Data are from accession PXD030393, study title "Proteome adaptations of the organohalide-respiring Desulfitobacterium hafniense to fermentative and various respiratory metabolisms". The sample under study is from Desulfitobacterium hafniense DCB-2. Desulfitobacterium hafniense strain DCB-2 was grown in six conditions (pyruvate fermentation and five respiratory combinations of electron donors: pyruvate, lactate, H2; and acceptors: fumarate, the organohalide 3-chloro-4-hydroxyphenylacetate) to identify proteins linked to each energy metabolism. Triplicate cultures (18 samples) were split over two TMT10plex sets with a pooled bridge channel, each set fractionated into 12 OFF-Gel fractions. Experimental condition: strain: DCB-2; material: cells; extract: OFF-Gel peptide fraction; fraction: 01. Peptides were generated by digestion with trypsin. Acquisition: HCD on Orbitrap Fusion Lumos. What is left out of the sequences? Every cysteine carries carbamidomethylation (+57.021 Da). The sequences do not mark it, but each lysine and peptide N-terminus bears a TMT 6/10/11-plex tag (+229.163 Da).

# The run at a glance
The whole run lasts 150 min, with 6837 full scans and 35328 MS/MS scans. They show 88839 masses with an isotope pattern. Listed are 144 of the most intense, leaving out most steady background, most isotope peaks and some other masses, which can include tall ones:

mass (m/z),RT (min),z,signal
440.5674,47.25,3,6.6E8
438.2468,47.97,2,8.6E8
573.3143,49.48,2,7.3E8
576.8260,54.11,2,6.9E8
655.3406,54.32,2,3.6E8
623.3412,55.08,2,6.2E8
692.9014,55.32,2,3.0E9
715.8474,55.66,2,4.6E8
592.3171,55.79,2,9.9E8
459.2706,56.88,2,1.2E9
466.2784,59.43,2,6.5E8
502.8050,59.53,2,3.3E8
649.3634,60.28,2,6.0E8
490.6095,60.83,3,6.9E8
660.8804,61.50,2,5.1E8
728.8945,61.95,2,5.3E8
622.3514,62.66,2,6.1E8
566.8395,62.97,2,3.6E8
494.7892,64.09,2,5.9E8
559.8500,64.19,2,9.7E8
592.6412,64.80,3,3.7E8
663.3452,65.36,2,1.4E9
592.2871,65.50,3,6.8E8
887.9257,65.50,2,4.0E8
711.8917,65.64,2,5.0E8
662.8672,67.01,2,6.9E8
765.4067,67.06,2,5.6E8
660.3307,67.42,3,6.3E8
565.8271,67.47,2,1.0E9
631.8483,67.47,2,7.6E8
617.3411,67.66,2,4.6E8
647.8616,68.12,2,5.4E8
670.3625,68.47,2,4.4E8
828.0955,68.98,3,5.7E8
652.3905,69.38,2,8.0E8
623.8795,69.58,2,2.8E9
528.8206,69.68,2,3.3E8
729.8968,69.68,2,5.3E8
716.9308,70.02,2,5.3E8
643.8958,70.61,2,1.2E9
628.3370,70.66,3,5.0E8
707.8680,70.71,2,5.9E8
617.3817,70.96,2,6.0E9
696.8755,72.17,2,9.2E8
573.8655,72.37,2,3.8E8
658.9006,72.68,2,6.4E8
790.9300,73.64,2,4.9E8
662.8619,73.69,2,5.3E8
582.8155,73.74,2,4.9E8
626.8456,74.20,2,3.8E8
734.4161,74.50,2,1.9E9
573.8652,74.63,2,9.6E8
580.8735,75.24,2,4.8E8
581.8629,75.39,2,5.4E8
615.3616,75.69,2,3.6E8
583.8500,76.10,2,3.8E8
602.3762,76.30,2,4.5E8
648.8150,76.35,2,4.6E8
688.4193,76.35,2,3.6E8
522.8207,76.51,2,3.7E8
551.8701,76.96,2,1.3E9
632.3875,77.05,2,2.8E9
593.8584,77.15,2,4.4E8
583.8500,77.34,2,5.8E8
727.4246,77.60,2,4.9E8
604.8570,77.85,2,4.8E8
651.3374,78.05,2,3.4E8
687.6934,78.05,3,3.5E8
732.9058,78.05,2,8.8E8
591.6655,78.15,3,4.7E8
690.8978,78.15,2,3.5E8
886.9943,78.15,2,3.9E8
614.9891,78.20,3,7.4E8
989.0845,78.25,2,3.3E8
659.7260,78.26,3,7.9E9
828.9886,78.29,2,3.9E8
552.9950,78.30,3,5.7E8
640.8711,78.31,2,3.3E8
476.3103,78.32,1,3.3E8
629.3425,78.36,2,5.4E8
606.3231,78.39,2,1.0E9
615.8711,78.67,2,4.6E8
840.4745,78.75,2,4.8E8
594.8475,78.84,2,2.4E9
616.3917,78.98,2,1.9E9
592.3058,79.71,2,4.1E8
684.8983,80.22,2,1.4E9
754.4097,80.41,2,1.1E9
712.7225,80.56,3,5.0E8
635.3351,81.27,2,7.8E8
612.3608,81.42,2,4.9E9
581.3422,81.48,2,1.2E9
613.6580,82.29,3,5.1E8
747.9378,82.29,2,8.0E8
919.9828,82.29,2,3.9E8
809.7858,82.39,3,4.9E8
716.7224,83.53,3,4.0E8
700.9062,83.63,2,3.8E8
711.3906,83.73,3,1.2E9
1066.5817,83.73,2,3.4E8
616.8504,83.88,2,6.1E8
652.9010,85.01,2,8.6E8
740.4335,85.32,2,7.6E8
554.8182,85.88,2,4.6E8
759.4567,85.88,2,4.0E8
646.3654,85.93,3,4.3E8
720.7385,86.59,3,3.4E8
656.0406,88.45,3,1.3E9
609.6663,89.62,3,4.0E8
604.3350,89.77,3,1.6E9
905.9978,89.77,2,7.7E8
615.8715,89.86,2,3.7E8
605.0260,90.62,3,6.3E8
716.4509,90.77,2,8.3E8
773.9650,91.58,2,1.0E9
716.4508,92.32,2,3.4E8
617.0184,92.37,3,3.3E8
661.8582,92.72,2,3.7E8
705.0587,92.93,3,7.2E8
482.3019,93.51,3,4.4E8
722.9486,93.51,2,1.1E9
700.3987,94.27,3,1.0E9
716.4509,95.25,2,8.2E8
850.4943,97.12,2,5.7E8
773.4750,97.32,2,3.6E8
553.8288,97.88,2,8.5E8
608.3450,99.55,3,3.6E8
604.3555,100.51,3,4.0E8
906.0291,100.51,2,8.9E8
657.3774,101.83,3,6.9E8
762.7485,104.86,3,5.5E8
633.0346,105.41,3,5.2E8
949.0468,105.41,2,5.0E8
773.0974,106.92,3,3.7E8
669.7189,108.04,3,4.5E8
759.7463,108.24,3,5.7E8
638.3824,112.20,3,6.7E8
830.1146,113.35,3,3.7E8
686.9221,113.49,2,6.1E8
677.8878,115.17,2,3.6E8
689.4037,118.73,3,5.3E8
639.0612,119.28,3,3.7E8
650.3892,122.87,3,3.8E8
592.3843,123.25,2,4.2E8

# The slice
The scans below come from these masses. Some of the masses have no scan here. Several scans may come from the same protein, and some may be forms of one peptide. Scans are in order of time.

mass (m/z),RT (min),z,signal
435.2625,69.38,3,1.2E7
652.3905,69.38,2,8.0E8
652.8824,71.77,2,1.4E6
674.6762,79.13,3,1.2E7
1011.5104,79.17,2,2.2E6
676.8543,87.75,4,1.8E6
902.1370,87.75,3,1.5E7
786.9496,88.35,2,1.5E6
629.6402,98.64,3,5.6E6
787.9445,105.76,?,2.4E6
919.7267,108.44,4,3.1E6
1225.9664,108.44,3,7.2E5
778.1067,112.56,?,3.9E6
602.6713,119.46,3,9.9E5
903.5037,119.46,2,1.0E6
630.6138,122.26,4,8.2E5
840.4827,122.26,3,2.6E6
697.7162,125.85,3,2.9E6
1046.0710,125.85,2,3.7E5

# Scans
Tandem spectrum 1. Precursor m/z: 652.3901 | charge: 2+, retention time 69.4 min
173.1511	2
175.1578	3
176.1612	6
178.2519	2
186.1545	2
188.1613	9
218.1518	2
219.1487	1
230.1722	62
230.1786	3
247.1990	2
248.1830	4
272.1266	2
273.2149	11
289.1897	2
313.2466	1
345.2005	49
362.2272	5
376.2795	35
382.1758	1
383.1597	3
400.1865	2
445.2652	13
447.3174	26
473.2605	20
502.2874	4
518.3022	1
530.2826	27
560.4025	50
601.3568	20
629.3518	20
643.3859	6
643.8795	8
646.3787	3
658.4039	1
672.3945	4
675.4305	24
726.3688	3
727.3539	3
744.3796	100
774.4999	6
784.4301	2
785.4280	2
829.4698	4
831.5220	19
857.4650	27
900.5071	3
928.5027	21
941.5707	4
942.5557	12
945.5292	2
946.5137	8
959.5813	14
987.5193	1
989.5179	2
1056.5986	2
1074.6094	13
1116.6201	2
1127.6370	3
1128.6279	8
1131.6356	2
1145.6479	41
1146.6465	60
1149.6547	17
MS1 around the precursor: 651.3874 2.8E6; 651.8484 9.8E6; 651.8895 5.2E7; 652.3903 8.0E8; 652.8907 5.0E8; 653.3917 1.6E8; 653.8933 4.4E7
Rank 1: DQGVDLAK
ID confidence: secure
Other contenders: none
From: Chaperone protein DnaK (dnaK, B8FUN4)
Matched peaks: 230.17 is whole tag, 272.13 is GVD internal, 345.20 is b1+, 376.28 is y1+, 400.19 is QGVD internal, 445.27 is a2+, 447.32 is y2+, 473.26 is b2+, 502.29 is a3+, 530.28 is b3+, 560.40 is y3+, 601.36 is a4+, 629.35 is b4+, 643.39 is precursor-H2O++, 643.88 is precursor-NH3++, 658.40 is y4-NH3+, 675.43 is y4+, 726.37 is b5-H2O+, 727.35 is b5-NH3+, 744.38 is b5+, 774.50 is y5+, 829.47 is a6+, 831.52 is y6+, 857.47 is b6+, 900.51 is a7+, 928.50 is b7+, 941.57 is y7-H2O+, 942.56 is y7-NH3+, 959.58 is y7+

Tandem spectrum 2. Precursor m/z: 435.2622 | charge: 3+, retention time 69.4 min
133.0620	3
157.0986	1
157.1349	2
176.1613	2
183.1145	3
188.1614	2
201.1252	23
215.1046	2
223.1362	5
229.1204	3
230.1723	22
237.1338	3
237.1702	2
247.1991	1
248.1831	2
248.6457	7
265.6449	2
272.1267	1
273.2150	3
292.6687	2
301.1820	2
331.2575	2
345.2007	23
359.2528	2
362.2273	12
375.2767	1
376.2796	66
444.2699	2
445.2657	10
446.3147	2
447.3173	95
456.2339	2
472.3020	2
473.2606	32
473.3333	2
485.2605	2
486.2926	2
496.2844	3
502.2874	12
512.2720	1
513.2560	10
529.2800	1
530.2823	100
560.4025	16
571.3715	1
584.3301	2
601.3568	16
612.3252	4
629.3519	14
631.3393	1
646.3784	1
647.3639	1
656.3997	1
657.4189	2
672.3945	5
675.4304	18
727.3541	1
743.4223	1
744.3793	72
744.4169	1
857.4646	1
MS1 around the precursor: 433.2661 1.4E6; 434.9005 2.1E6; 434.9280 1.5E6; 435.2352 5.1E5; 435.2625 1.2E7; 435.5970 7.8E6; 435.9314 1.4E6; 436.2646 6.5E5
The same neutral mass as scan 1, at another charge and at about the same time. Shared peaks include scan 1's b3+, b4+, b5+, b6+, y1+, y2+, y3+ and y4+.
Rank 1: DQGVDLAK
ID confidence: secure
Other contenders: none
From: Chaperone protein DnaK (dnaK, B8FUN4)
Matched peaks: 157.10 is GV internal, 201.13 is DL-CO internal, 215.10 is VD internal, 229.12 is DL internal, 230.17 is whole tag, 272.13 is GVD internal, 345.20 is b1+, 359.25 is y1-NH3+, 376.28 is y1+, 445.27 is a2+, 447.32 is y2+, 456.23 is b2-NH3+, 473.26 is b2+, 502.29 is a3+, 512.27 is b3-H2O+, 513.26 is b3-NH3+, 530.28 is b3+, 560.40 is y3+, 601.36 is a4+, 612.33 is b4-NH3+, 629.35 is b4+, 657.42 is y4-H2O+, 675.43 is y4+, 727.35 is b5-NH3+, 744.38 is b5+, 857.46 is b6+

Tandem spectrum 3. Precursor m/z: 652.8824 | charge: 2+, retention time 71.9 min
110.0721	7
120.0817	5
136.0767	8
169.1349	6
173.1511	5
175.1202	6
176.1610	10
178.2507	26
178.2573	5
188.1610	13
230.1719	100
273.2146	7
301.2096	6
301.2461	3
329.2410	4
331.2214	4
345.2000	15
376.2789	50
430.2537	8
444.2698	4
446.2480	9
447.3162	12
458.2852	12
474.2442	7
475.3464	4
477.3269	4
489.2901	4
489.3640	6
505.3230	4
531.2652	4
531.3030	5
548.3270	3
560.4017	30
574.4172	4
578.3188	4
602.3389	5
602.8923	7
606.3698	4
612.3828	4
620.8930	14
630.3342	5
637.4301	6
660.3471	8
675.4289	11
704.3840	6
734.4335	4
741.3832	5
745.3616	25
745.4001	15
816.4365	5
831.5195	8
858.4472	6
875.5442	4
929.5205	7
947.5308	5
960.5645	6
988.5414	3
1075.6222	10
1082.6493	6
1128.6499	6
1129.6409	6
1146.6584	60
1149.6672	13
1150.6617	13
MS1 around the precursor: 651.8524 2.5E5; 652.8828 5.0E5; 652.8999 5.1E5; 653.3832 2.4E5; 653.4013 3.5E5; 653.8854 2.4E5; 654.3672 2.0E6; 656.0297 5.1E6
Relative to scan 1, this peptide measures about 0.98 Da heavier. The peaks in common include that scan's b1+, y1+, y2+, y3+, y4+ and y6+. Moved by the same mass: scan 1's b2+ to 474.24, b3+ to 531.27, b4+ to 630.33, b5+ to 745.36, b6+ to 858.45.
Rank 1: DQ[Deamidated]GVDLAK
ID confidence: secure
Other contenders: none
From: Chaperone protein DnaK (dnaK, B8FUN4)
Matched peaks: 230.17 is whole tag, 345.20 is b1+, 376.28 is y1+, 446.25 is a2+, 447.32 is y2+, 474.24 is b2+, 531.27 is b3+, 560.40 is y3+, 602.34 is a4+, 630.33 is b4+, 675.43 is y4+, 745.36 is b5+, 831.52 is y6+, 858.45 is b6+, 960.56 is y7+

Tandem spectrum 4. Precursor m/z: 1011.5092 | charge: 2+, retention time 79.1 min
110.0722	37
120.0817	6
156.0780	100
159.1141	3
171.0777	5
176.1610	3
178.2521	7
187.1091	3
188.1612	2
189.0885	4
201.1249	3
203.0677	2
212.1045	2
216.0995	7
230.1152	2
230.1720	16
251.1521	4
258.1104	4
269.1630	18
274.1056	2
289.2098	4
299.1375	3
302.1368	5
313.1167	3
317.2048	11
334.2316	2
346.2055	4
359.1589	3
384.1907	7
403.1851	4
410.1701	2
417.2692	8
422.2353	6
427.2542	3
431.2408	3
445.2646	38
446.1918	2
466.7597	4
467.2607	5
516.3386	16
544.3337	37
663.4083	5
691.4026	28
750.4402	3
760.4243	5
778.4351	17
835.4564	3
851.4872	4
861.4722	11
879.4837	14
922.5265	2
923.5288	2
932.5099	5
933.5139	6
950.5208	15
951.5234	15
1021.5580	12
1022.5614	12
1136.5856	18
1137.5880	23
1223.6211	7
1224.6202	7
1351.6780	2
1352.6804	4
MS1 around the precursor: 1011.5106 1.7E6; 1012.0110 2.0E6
Rank 1: SQVFSTAADSQTSVDIH
ID confidence: secure
Other contenders: none
From: Chaperone protein DnaK (dnaK, B8FUN4)
Matched peaks: 110.07 is immonium H, 120.08 is immonium F, 156.08 is y1+, 159.11 is SV-CO internal, 171.08 is ST-H2O internal, 187.11 is SV internal, 189.09 is ST internal, 203.07 is DS internal, 212.10 is QT-H2O internal, 216.10 is SQ internal, 230.12 is QT internal, 230.17 is whole tag, 251.15 is y2-H2O+, 258.11 is AAD internal, 269.16 is y2+, 274.11 is ADS internal, 289.21 is a1+, 302.14 is SVD internal, 317.20 is b1+, 359.16 is TAAD internal, 384.19 is y3+, 403.19 is TSVD internal, 417.27 is a2+, 427.25 is b2-H2O+, 445.26 is b2+, 516.34 is a3+, 544.33 is b3+, 663.41 is a4+, 691.40 is b4+, 750.44 is a5+, 760.42 is b5-H2O+, 778.44 is b5+, 851.49 is a6+, 861.47 is b6-H2O+, 879.48 is b6+, 922.53 is a7+, 923.53 is a7+ iso1, 932.51 is b7-H2O+, 933.51 is b7-H2O+ iso1, 950.52 is b7+, 951.52 is b7+ iso1, 1021.56 is b8+, 1022.56 is b8+ iso1, 1136.59 is b9+, 1137.59 is b9+ iso1, 1223.62 is b10+, 1224.62 is b10+ iso1, 1351.68 is b11+

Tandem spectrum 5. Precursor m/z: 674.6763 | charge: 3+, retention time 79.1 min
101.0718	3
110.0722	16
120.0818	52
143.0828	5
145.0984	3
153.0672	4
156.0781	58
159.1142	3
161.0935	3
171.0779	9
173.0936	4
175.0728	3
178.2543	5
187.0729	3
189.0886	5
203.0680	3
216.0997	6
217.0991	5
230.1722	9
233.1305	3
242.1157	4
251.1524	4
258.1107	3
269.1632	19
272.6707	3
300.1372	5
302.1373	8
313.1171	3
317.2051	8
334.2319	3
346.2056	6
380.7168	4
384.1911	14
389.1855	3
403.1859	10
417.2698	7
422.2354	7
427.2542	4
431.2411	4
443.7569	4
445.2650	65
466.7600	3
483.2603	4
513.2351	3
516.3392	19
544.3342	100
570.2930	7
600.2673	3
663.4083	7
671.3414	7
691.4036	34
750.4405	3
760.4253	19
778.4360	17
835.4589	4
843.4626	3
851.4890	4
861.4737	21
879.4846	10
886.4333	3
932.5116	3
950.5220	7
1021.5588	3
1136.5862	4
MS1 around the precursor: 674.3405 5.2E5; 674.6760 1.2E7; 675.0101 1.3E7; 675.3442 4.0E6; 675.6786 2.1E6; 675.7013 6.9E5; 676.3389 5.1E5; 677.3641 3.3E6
Same neutral mass as scan 4, in a different charge state and at about the same time. The peaks in common include scan 4's b5+, b6+, b7+, b8+, b9+, y1+, y2+ and y3+.
Rank 1: SQVFSTAADSQTSVDIH
ID confidence: secure
Other contenders: none
From: Chaperone protein DnaK (dnaK, B8FUN4)
Matched peaks: 101.07 is immonium Q, 110.07 is immonium H, 120.08 is immonium F, 143.08 is AA internal, 145.10 is TA-CO internal, 156.08 is y1+, 161.09 is ST-CO internal, 171.08 is ST-H2O internal, 173.09 is TA internal, 175.07 is DS-CO internal, 187.07 is AD internal, 189.09 is ST internal, 203.07 is DS internal, 216.10 is SQ internal, 230.17 is whole tag, 233.13 is y4-H2O++, 251.15 is y2-H2O+, 258.11 is AAD internal, 269.16 is y2+, 302.14 is SVD internal, 317.21 is b1+, 384.19 is y3+, 403.19 is TSVD internal, 417.27 is a2+, 427.25 is b2-H2O+, 445.27 is b2+, 483.26 is y4+, 516.34 is a3+, 544.33 is b3+, 570.29 is y5+, 663.41 is a4+, 671.34 is y6+, 691.40 is b4+, 750.44 is a5+, 760.43 is b5-H2O+, 778.44 is b5+, 851.49 is a6+, 861.47 is b6-H2O+, 879.48 is b6+, 886.43 is y8+, 932.51 is b7-H2O+, 950.52 is b7+, 1021.56 is b8+, 1136.59 is b9+

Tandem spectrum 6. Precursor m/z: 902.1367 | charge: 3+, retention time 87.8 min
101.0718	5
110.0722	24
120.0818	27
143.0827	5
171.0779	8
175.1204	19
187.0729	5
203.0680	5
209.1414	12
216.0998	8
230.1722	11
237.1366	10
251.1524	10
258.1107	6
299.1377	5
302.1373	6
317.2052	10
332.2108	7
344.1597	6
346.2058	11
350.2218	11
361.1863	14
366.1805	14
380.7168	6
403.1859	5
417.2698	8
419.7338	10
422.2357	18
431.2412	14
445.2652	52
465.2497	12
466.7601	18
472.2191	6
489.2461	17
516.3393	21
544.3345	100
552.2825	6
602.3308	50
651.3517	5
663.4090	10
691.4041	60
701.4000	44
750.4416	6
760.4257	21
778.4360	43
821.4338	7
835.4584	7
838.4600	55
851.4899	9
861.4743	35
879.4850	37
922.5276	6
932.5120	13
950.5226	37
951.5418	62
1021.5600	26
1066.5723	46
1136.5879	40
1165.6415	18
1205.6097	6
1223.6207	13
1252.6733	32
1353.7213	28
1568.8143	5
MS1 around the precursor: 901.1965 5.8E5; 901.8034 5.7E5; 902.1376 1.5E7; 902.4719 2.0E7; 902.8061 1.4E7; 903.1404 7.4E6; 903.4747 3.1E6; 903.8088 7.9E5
Compared with scan 5, the neutral mass is about 682.38 Da heavier. Shared peaks include that scan's b2+, b3+, b4+, b5+, b6+, b7+, b8+ and b9+. Moved by the same mass: scan 5's y1+ to 838.46 (y7+ here), y2+ to 951.54 (y8+ here), y3+ to 1066.57 (y9+ here), y4+ to 1165.64 (y10+ here), y5+ to 1252.67 (y11+ here).
Rank 1: SQVFSTAADSQTSVDIHVLQGER
ID confidence: secure
Other contenders: none
From: Chaperone protein DnaK (dnaK, B8FUN4)
Matched peaks: 101.07 is immonium Q, 110.07 is immonium H, 120.08 is immonium F, 143.08 is AA internal, 175.12 is y1+, 187.07 is AD internal, 203.07 is DS internal, 209.14 is HV-CO internal, 216.10 is SQ internal, 230.17 is whole tag, 237.14 is HV internal, 251.15 is IH internal, 258.11 is AAD internal, 302.14 is SVD internal, 317.21 is b1+, 344.16 is y3-NH3+, 350.22 is IHV internal, 361.19 is y3+, 366.18 is DIH internal, 403.19 is TSVD internal, 417.27 is a2+, 419.73 is y7++, 445.27 is b2+, 465.25 is VDIH internal, 472.22 is y4-NH3+, 489.25 is y4+, 516.34 is a3+, 544.33 is b3+, 602.33 is y5+, 663.41 is a4+, 691.40 is b4+, 701.40 is y6+, 750.44 is a5+, 760.43 is b5-H2O+, 778.44 is b5+, 821.43 is y7-NH3+, 838.46 is y7+, 851.49 is a6+, 861.47 is b6-H2O+, 879.49 is b6+, 922.53 is a7+, 932.51 is b7-H2O+, 950.52 is b7+, 951.54 is y8+, 1021.56 is b8+, 1066.57 is y9+, 1136.59 is b9+, 1165.64 is y10+, 1205.61 is b10-H2O+, 1223.62 is b10+, 1252.67 is y11+, 1353.72 is y12+, 1568.81 is y14+

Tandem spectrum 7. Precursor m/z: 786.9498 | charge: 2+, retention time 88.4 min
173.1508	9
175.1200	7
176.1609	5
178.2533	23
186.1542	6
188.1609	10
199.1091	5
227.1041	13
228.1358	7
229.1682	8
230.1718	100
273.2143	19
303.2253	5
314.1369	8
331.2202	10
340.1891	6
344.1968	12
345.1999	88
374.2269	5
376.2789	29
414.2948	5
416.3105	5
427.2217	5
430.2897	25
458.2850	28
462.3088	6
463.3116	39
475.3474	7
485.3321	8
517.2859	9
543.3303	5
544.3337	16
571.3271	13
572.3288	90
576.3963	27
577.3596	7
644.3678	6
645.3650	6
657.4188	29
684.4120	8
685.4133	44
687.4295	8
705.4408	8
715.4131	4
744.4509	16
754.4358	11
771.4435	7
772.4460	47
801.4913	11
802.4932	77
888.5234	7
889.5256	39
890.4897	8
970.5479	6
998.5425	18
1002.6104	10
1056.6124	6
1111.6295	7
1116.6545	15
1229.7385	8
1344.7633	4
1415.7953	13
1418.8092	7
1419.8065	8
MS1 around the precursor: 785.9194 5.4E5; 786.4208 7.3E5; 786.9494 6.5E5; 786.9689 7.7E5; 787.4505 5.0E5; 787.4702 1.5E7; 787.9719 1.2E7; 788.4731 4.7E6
Rank 1: TADLVEATLGPTR
ID confidence: favoured
Other contenders: none
From: Chaperone protein DnaK (dnaK, B8FUN4), if the peptide is right
Matched peaks: 175.12 is y1+, 230.17 is whole tag, 303.23 is a1+, 331.22 is b1+, 517.29 is b3+, 543.33 is y5+, 715.41 is y7+, 1056.61 is y10+

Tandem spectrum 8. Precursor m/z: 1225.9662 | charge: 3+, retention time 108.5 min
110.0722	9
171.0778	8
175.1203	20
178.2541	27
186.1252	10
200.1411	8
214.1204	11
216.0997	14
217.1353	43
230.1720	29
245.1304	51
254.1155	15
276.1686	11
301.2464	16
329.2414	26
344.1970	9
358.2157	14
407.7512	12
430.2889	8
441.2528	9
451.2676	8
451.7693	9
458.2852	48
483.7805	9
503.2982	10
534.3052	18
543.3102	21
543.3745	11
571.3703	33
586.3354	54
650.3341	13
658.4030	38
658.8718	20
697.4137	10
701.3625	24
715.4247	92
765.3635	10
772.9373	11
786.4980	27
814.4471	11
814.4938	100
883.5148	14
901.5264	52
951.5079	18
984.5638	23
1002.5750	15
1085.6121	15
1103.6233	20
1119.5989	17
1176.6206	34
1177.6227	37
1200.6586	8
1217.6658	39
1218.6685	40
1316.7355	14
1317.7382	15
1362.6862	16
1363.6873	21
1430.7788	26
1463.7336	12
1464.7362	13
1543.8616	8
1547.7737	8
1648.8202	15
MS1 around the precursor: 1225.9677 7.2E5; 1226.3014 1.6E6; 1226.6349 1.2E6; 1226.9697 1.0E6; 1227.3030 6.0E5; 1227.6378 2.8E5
Rank 1: VELSGVSTTNVNLPFITM[Oxidation]TGEGPAHLDM[Oxidation]NITR
ID confidence: secure
Other contenders: none
From: Chaperone protein DnaK (dnaK, B8FUN4)
Matched peaks: 110.07 is immonium H, 175.12 is y1+, 186.13 is y3-H2O++, 214.12 is NV internal, 216.10 is TN internal, 217.14 is PF-CO internal, 230.17 is whole tag, 245.13 is PF internal, 276.17 is y2+, 301.25 is a1+, 329.24 is b1+, 358.22 is LPF internal, 430.29 is a2+, 441.25 is NVNL internal, 458.29 is b2+, 503.30 is y4+, 543.37 is a3+, 571.37 is b3+, 586.34 is y5-CH4SO+, 650.33 is y5+, 658.40 is b4+, 697.41 is b5-H2O+, 701.36 is y6-CH4SO+, 715.42 is b5+, 765.36 is y6+, 786.50 is a6+, 814.45 is y7-CH4SO+, 814.49 is b6+, 883.51 is b7-H2O+, 901.53 is b7+, 951.51 is y8-CH4SO+, 984.56 is b8-H2O+, 1002.58 is b8+, 1085.61 is b9-H2O+, 1103.62 is b9+, 1119.60 is y10-CH4SO+, 1176.62 is y11-CH4SO+, 1177.62 is y11-CH4SO+ iso1, 1217.67 is b10+, 1218.67 is b10+ iso1, 1316.74 is b11+, 1317.74 is b11+ iso1, 1362.69 is y13-CH4SO+, 1363.69 is y13-CH4SO+ iso1, 1430.78 is b12+, 1463.73 is y14-CH4SO+, 1464.74 is y14-CH4SO+ iso1, 1543.86 is b13+

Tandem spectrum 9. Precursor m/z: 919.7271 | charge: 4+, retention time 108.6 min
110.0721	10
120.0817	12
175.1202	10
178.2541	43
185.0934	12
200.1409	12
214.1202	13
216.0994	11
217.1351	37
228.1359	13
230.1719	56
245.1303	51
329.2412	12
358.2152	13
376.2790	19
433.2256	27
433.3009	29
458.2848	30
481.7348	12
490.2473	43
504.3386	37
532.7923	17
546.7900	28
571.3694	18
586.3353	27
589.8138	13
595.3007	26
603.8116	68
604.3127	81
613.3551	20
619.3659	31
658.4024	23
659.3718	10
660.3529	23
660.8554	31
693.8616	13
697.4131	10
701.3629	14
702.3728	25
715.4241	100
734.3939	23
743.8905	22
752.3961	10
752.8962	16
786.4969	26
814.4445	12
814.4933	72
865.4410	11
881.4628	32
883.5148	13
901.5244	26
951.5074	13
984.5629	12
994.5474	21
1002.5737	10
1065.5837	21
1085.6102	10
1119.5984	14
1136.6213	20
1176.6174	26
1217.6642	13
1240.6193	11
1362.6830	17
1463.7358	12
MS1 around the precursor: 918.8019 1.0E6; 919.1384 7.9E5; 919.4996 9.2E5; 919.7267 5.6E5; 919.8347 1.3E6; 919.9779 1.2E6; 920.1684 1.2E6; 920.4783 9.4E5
Same neutral mass as scan 8, at another charge and at about the same time. The peaks in common include scan 8's b3+, b4+, b5+, b6+, b7+, b8+, b10+ and y1+.
Rank 1: VELSGVSTTNVNLPFITM[Oxidation]TGEGPAHLDM[Oxidation]NITR
ID confidence: probable
Other contenders: none
From: Chaperone protein DnaK (dnaK, B8FUN4)
Matched peaks: 110.07 is immonium H, 120.08 is immonium F, 175.12 is y1+, 230.17 is whole tag, 329.24 is b1+, 358.22 is LPF internal, 458.28 is b2+, 571.37 is b3+, 586.34 is y5-CH4SO+, 658.40 is b4+, 697.41 is b5-H2O+, 701.36 is y6-CH4SO+, 715.42 is b5+, 786.50 is a6+, 814.44 is y7-CH4SO+, 814.49 is b6+, 883.51 is b7-H2O+, 901.52 is b7+, 951.51 is y8-CH4SO+, 984.56 is b8-H2O+, 1002.57 is b8+, 1085.61 is b9-H2O+, 1119.60 is y10-CH4SO+, 1176.62 is y11-CH4SO+, 1217.66 is b10+, 1240.62 is y11+, 1362.68 is y13-CH4SO+, 1463.74 is y14-CH4SO+

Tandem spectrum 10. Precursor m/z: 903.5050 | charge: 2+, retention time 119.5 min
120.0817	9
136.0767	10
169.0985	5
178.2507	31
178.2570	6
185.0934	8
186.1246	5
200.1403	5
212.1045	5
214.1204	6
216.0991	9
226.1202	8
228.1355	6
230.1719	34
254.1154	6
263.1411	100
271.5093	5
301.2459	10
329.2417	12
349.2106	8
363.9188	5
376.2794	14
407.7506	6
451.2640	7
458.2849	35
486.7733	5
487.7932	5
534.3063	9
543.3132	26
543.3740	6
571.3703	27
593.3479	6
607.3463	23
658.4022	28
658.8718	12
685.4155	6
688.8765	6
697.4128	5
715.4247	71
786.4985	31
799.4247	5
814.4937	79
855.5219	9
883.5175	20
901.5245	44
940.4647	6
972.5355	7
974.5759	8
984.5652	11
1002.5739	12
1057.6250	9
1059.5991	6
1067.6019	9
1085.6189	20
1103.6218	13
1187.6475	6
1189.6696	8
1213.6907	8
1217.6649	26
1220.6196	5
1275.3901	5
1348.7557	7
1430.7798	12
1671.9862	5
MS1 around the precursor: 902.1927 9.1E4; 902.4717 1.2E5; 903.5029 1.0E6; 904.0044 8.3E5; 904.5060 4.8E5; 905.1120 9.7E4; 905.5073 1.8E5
Compared with scan 8, this peptide measures about 1869.88 Da lighter. Shared peaks include scan 8's b4+, b5+, b6+, b7+, b8+, b9+, b10+ and b12+.
Rank 1: VELSGVSTTNVNLPF
ID confidence: secure
Other contenders: none
From: Chaperone protein DnaK (dnaK, B8FUN4)
Matched peaks: 120.08 is immonium F, 186.12 is NV-CO internal, 200.14 is NL-CO internal, 214.12 is NV internal, 216.10 is TN internal, 228.14 is NL internal, 230.17 is whole tag, 263.14 is y2+, 301.25 is a1+, 329.24 is b1+, 458.28 is b2+, 543.37 is a3+, 571.37 is b3+, 658.40 is b4+, 697.41 is b5-H2O+, 715.42 is b5+, 786.50 is a6+, 814.49 is b6+, 883.52 is b7-H2O+, 901.52 is b7+, 974.58 is a8+, 984.57 is b8-H2O+, 1002.57 is b8+, 1085.62 is b9-H2O+, 1103.62 is b9+, 1189.67 is a10+, 1217.66 is b10+, 1430.78 is b12+

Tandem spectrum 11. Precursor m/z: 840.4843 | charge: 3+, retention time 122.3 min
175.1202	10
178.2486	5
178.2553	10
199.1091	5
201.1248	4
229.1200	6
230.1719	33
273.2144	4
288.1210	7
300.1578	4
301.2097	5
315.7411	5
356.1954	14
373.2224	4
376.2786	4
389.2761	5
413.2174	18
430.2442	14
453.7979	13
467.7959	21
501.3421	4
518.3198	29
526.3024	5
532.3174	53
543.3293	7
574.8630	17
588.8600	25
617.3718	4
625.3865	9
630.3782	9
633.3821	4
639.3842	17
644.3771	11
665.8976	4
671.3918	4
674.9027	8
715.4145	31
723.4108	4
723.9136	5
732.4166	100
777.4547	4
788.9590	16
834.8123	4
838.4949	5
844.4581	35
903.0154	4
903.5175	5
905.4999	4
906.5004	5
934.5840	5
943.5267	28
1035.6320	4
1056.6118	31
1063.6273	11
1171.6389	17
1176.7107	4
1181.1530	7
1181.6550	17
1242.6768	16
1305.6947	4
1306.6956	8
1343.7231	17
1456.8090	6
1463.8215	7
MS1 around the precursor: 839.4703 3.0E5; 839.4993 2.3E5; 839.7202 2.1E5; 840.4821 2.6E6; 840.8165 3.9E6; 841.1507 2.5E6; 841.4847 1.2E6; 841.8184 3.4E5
Rank 1: AKFEELTADLVEATLGPTR
ID confidence: secure
Other contenders: none
From: Chaperone protein DnaK (dnaK, B8FUN4)
Matched peaks: 175.12 is y1+, 199.11 is PT internal, 201.12 is DL-CO internal, 229.12 is DL internal, 230.17 is whole tag, 273.21 is a1+, 288.12 is TAD internal, 300.16 is ADL internal, 301.21 is b1+, 356.20 is y3-NH3+, 373.22 is y3+, 413.22 is y4-NH3+, 430.24 is y4+, 467.80 is b4++, 526.30 is y5-NH3+, 532.32 is b5++, 543.33 is y5+, 588.86 is b6++, 630.38 is b7-H2O++, 639.38 is b7++, 644.38 is y6+, 665.90 is b8-H2O++, 674.90 is b8++, 715.41 is y7+, 723.41 is b9-H2O++, 723.91 is b9-H2O++ iso1, 732.42 is b9++, 788.96 is b10++, 834.81 is precursor-NH3+++, 838.49 is b11++, 844.46 is y8+, 903.02 is b12++, 903.52 is b12++ iso1, 934.58 is b4+, 943.53 is y9+, 1035.63 is a5+, 1056.61 is y10+, 1063.63 is b5+, 1171.64 is y11+, 1176.71 is b6+, 1242.68 is y12+, 1343.72 is y13+, 1456.81 is y14+, 1463.82 is b9+

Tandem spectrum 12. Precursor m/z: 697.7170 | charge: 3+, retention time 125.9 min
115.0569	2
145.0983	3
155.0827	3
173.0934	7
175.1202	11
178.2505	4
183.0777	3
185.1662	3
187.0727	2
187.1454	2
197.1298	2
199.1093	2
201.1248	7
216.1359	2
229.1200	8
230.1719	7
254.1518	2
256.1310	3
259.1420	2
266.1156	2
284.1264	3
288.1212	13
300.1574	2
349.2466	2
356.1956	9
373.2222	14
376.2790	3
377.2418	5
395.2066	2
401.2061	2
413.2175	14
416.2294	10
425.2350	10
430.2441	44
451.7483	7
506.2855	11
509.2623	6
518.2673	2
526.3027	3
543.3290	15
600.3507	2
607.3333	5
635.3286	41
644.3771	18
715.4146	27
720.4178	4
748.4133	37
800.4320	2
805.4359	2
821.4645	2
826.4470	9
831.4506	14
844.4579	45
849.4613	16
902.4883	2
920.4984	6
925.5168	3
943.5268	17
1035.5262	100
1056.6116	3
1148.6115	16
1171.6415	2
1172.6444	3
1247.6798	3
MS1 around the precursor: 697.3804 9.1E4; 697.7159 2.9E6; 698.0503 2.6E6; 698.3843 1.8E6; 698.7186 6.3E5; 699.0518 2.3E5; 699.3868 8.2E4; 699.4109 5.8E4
Relative to scan 11, the neutral mass is about 428.30 Da lighter. The peaks in common include scan 11's y4+, y5+, y6+, y7+, y8+, y9+, y10+ and y11+. Shifted by that mass: scan 11's b4+ to 506.29 (b2+ here), b5+ to 635.33 (b3+ here), b6+ to 748.41 (b4+ here), b9+ to 1035.53 (b7+ here).
Rank 1: FEELTADLVEATLGPTR
ID confidence: secure
Other contenders: none
From: Chaperone protein DnaK (dnaK, B8FUN4)
Matched peaks: 145.10 is TA-CO internal, 155.08 is GP internal, 173.09 is TA internal, 175.12 is y1+, 187.07 is AD internal, 199.11 is PT internal, 201.12 is DL-CO internal, 229.12 is DL internal, 230.17 is whole tag, 256.13 is GPT internal, 259.14 is y2-NH3+, 288.12 is TAD internal, 300.16 is ADL internal, 349.25 is a1+, 356.20 is y3-NH3+, 373.22 is y3+, 377.24 is b1+, 401.21 is LTAD internal, 413.22 is y4-NH3+, 430.24 is y4+, 506.29 is b2+, 526.30 is y5-NH3+, 543.33 is y5+, 607.33 is a3+, 635.33 is b3+, 644.38 is y6+, 715.41 is y7+, 720.42 is a4+, 748.41 is b4+, 821.46 is a5+, 826.45 is y8-H2O+, 831.45 is b5-H2O+, 844.46 is y8+, 849.46 is b5+, 902.49 is b6-H2O+, 920.50 is b6+, 925.52 is y9-H2O+, 943.53 is y9+, 1035.53 is b7+, 1056.61 is y10+, 1148.61 is b8+, 1171.64 is y11+, 1172.64 is y11+ iso1, 1247.68 is b9+

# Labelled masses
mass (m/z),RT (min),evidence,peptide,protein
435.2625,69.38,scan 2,DQGVDLAK,dnaK
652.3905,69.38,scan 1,DQGVDLAK,dnaK
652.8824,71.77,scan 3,DQ[Deamidated]GVDLAK,dnaK
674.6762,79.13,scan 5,SQVFSTAADSQTSVDIH,dnaK
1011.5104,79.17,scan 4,SQVFSTAADSQTSVDIH,dnaK
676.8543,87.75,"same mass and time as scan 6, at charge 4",SQVFSTAADSQTSVDIHVLQGER,dnaK
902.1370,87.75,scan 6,SQVFSTAADSQTSVDIHVLQGER,dnaK
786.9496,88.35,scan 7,TADLVEATLGPTR (uncertain),"dnaK, if the peptide is right"
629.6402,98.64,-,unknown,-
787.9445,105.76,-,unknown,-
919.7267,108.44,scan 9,VELSGVSTTNVNLPFITM[Oxidation]TGEGPAHLDM[Oxidation]NITR,dnaK
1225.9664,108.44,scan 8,VELSGVSTTNVNLPFITM[Oxidation]TGEGPAHLDM[Oxidation]NITR,dnaK
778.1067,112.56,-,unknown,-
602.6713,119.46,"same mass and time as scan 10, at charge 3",VELSGVSTTNVNLPF,dnaK
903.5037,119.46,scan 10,VELSGVSTTNVNLPF,dnaK
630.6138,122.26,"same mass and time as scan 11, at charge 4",AKFEELTADLVEATLGPTR,dnaK
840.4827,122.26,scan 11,AKFEELTADLVEATLGPTR,dnaK
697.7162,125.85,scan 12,FEELTADLVEATLGPTR,dnaK
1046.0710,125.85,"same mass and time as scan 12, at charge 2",FEELTADLVEATLGPTR,dnaK

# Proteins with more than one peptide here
- Scans 1, 2, 3, 4, 5, 6, 8, 9, 10, 11 and 12: 7 peptides of Chaperone protein DnaK (dnaK, B8FUN4). These scans cover residues 218-225, 242-292 and 394-416 of its 614 residues. Scan 7 may belong here too.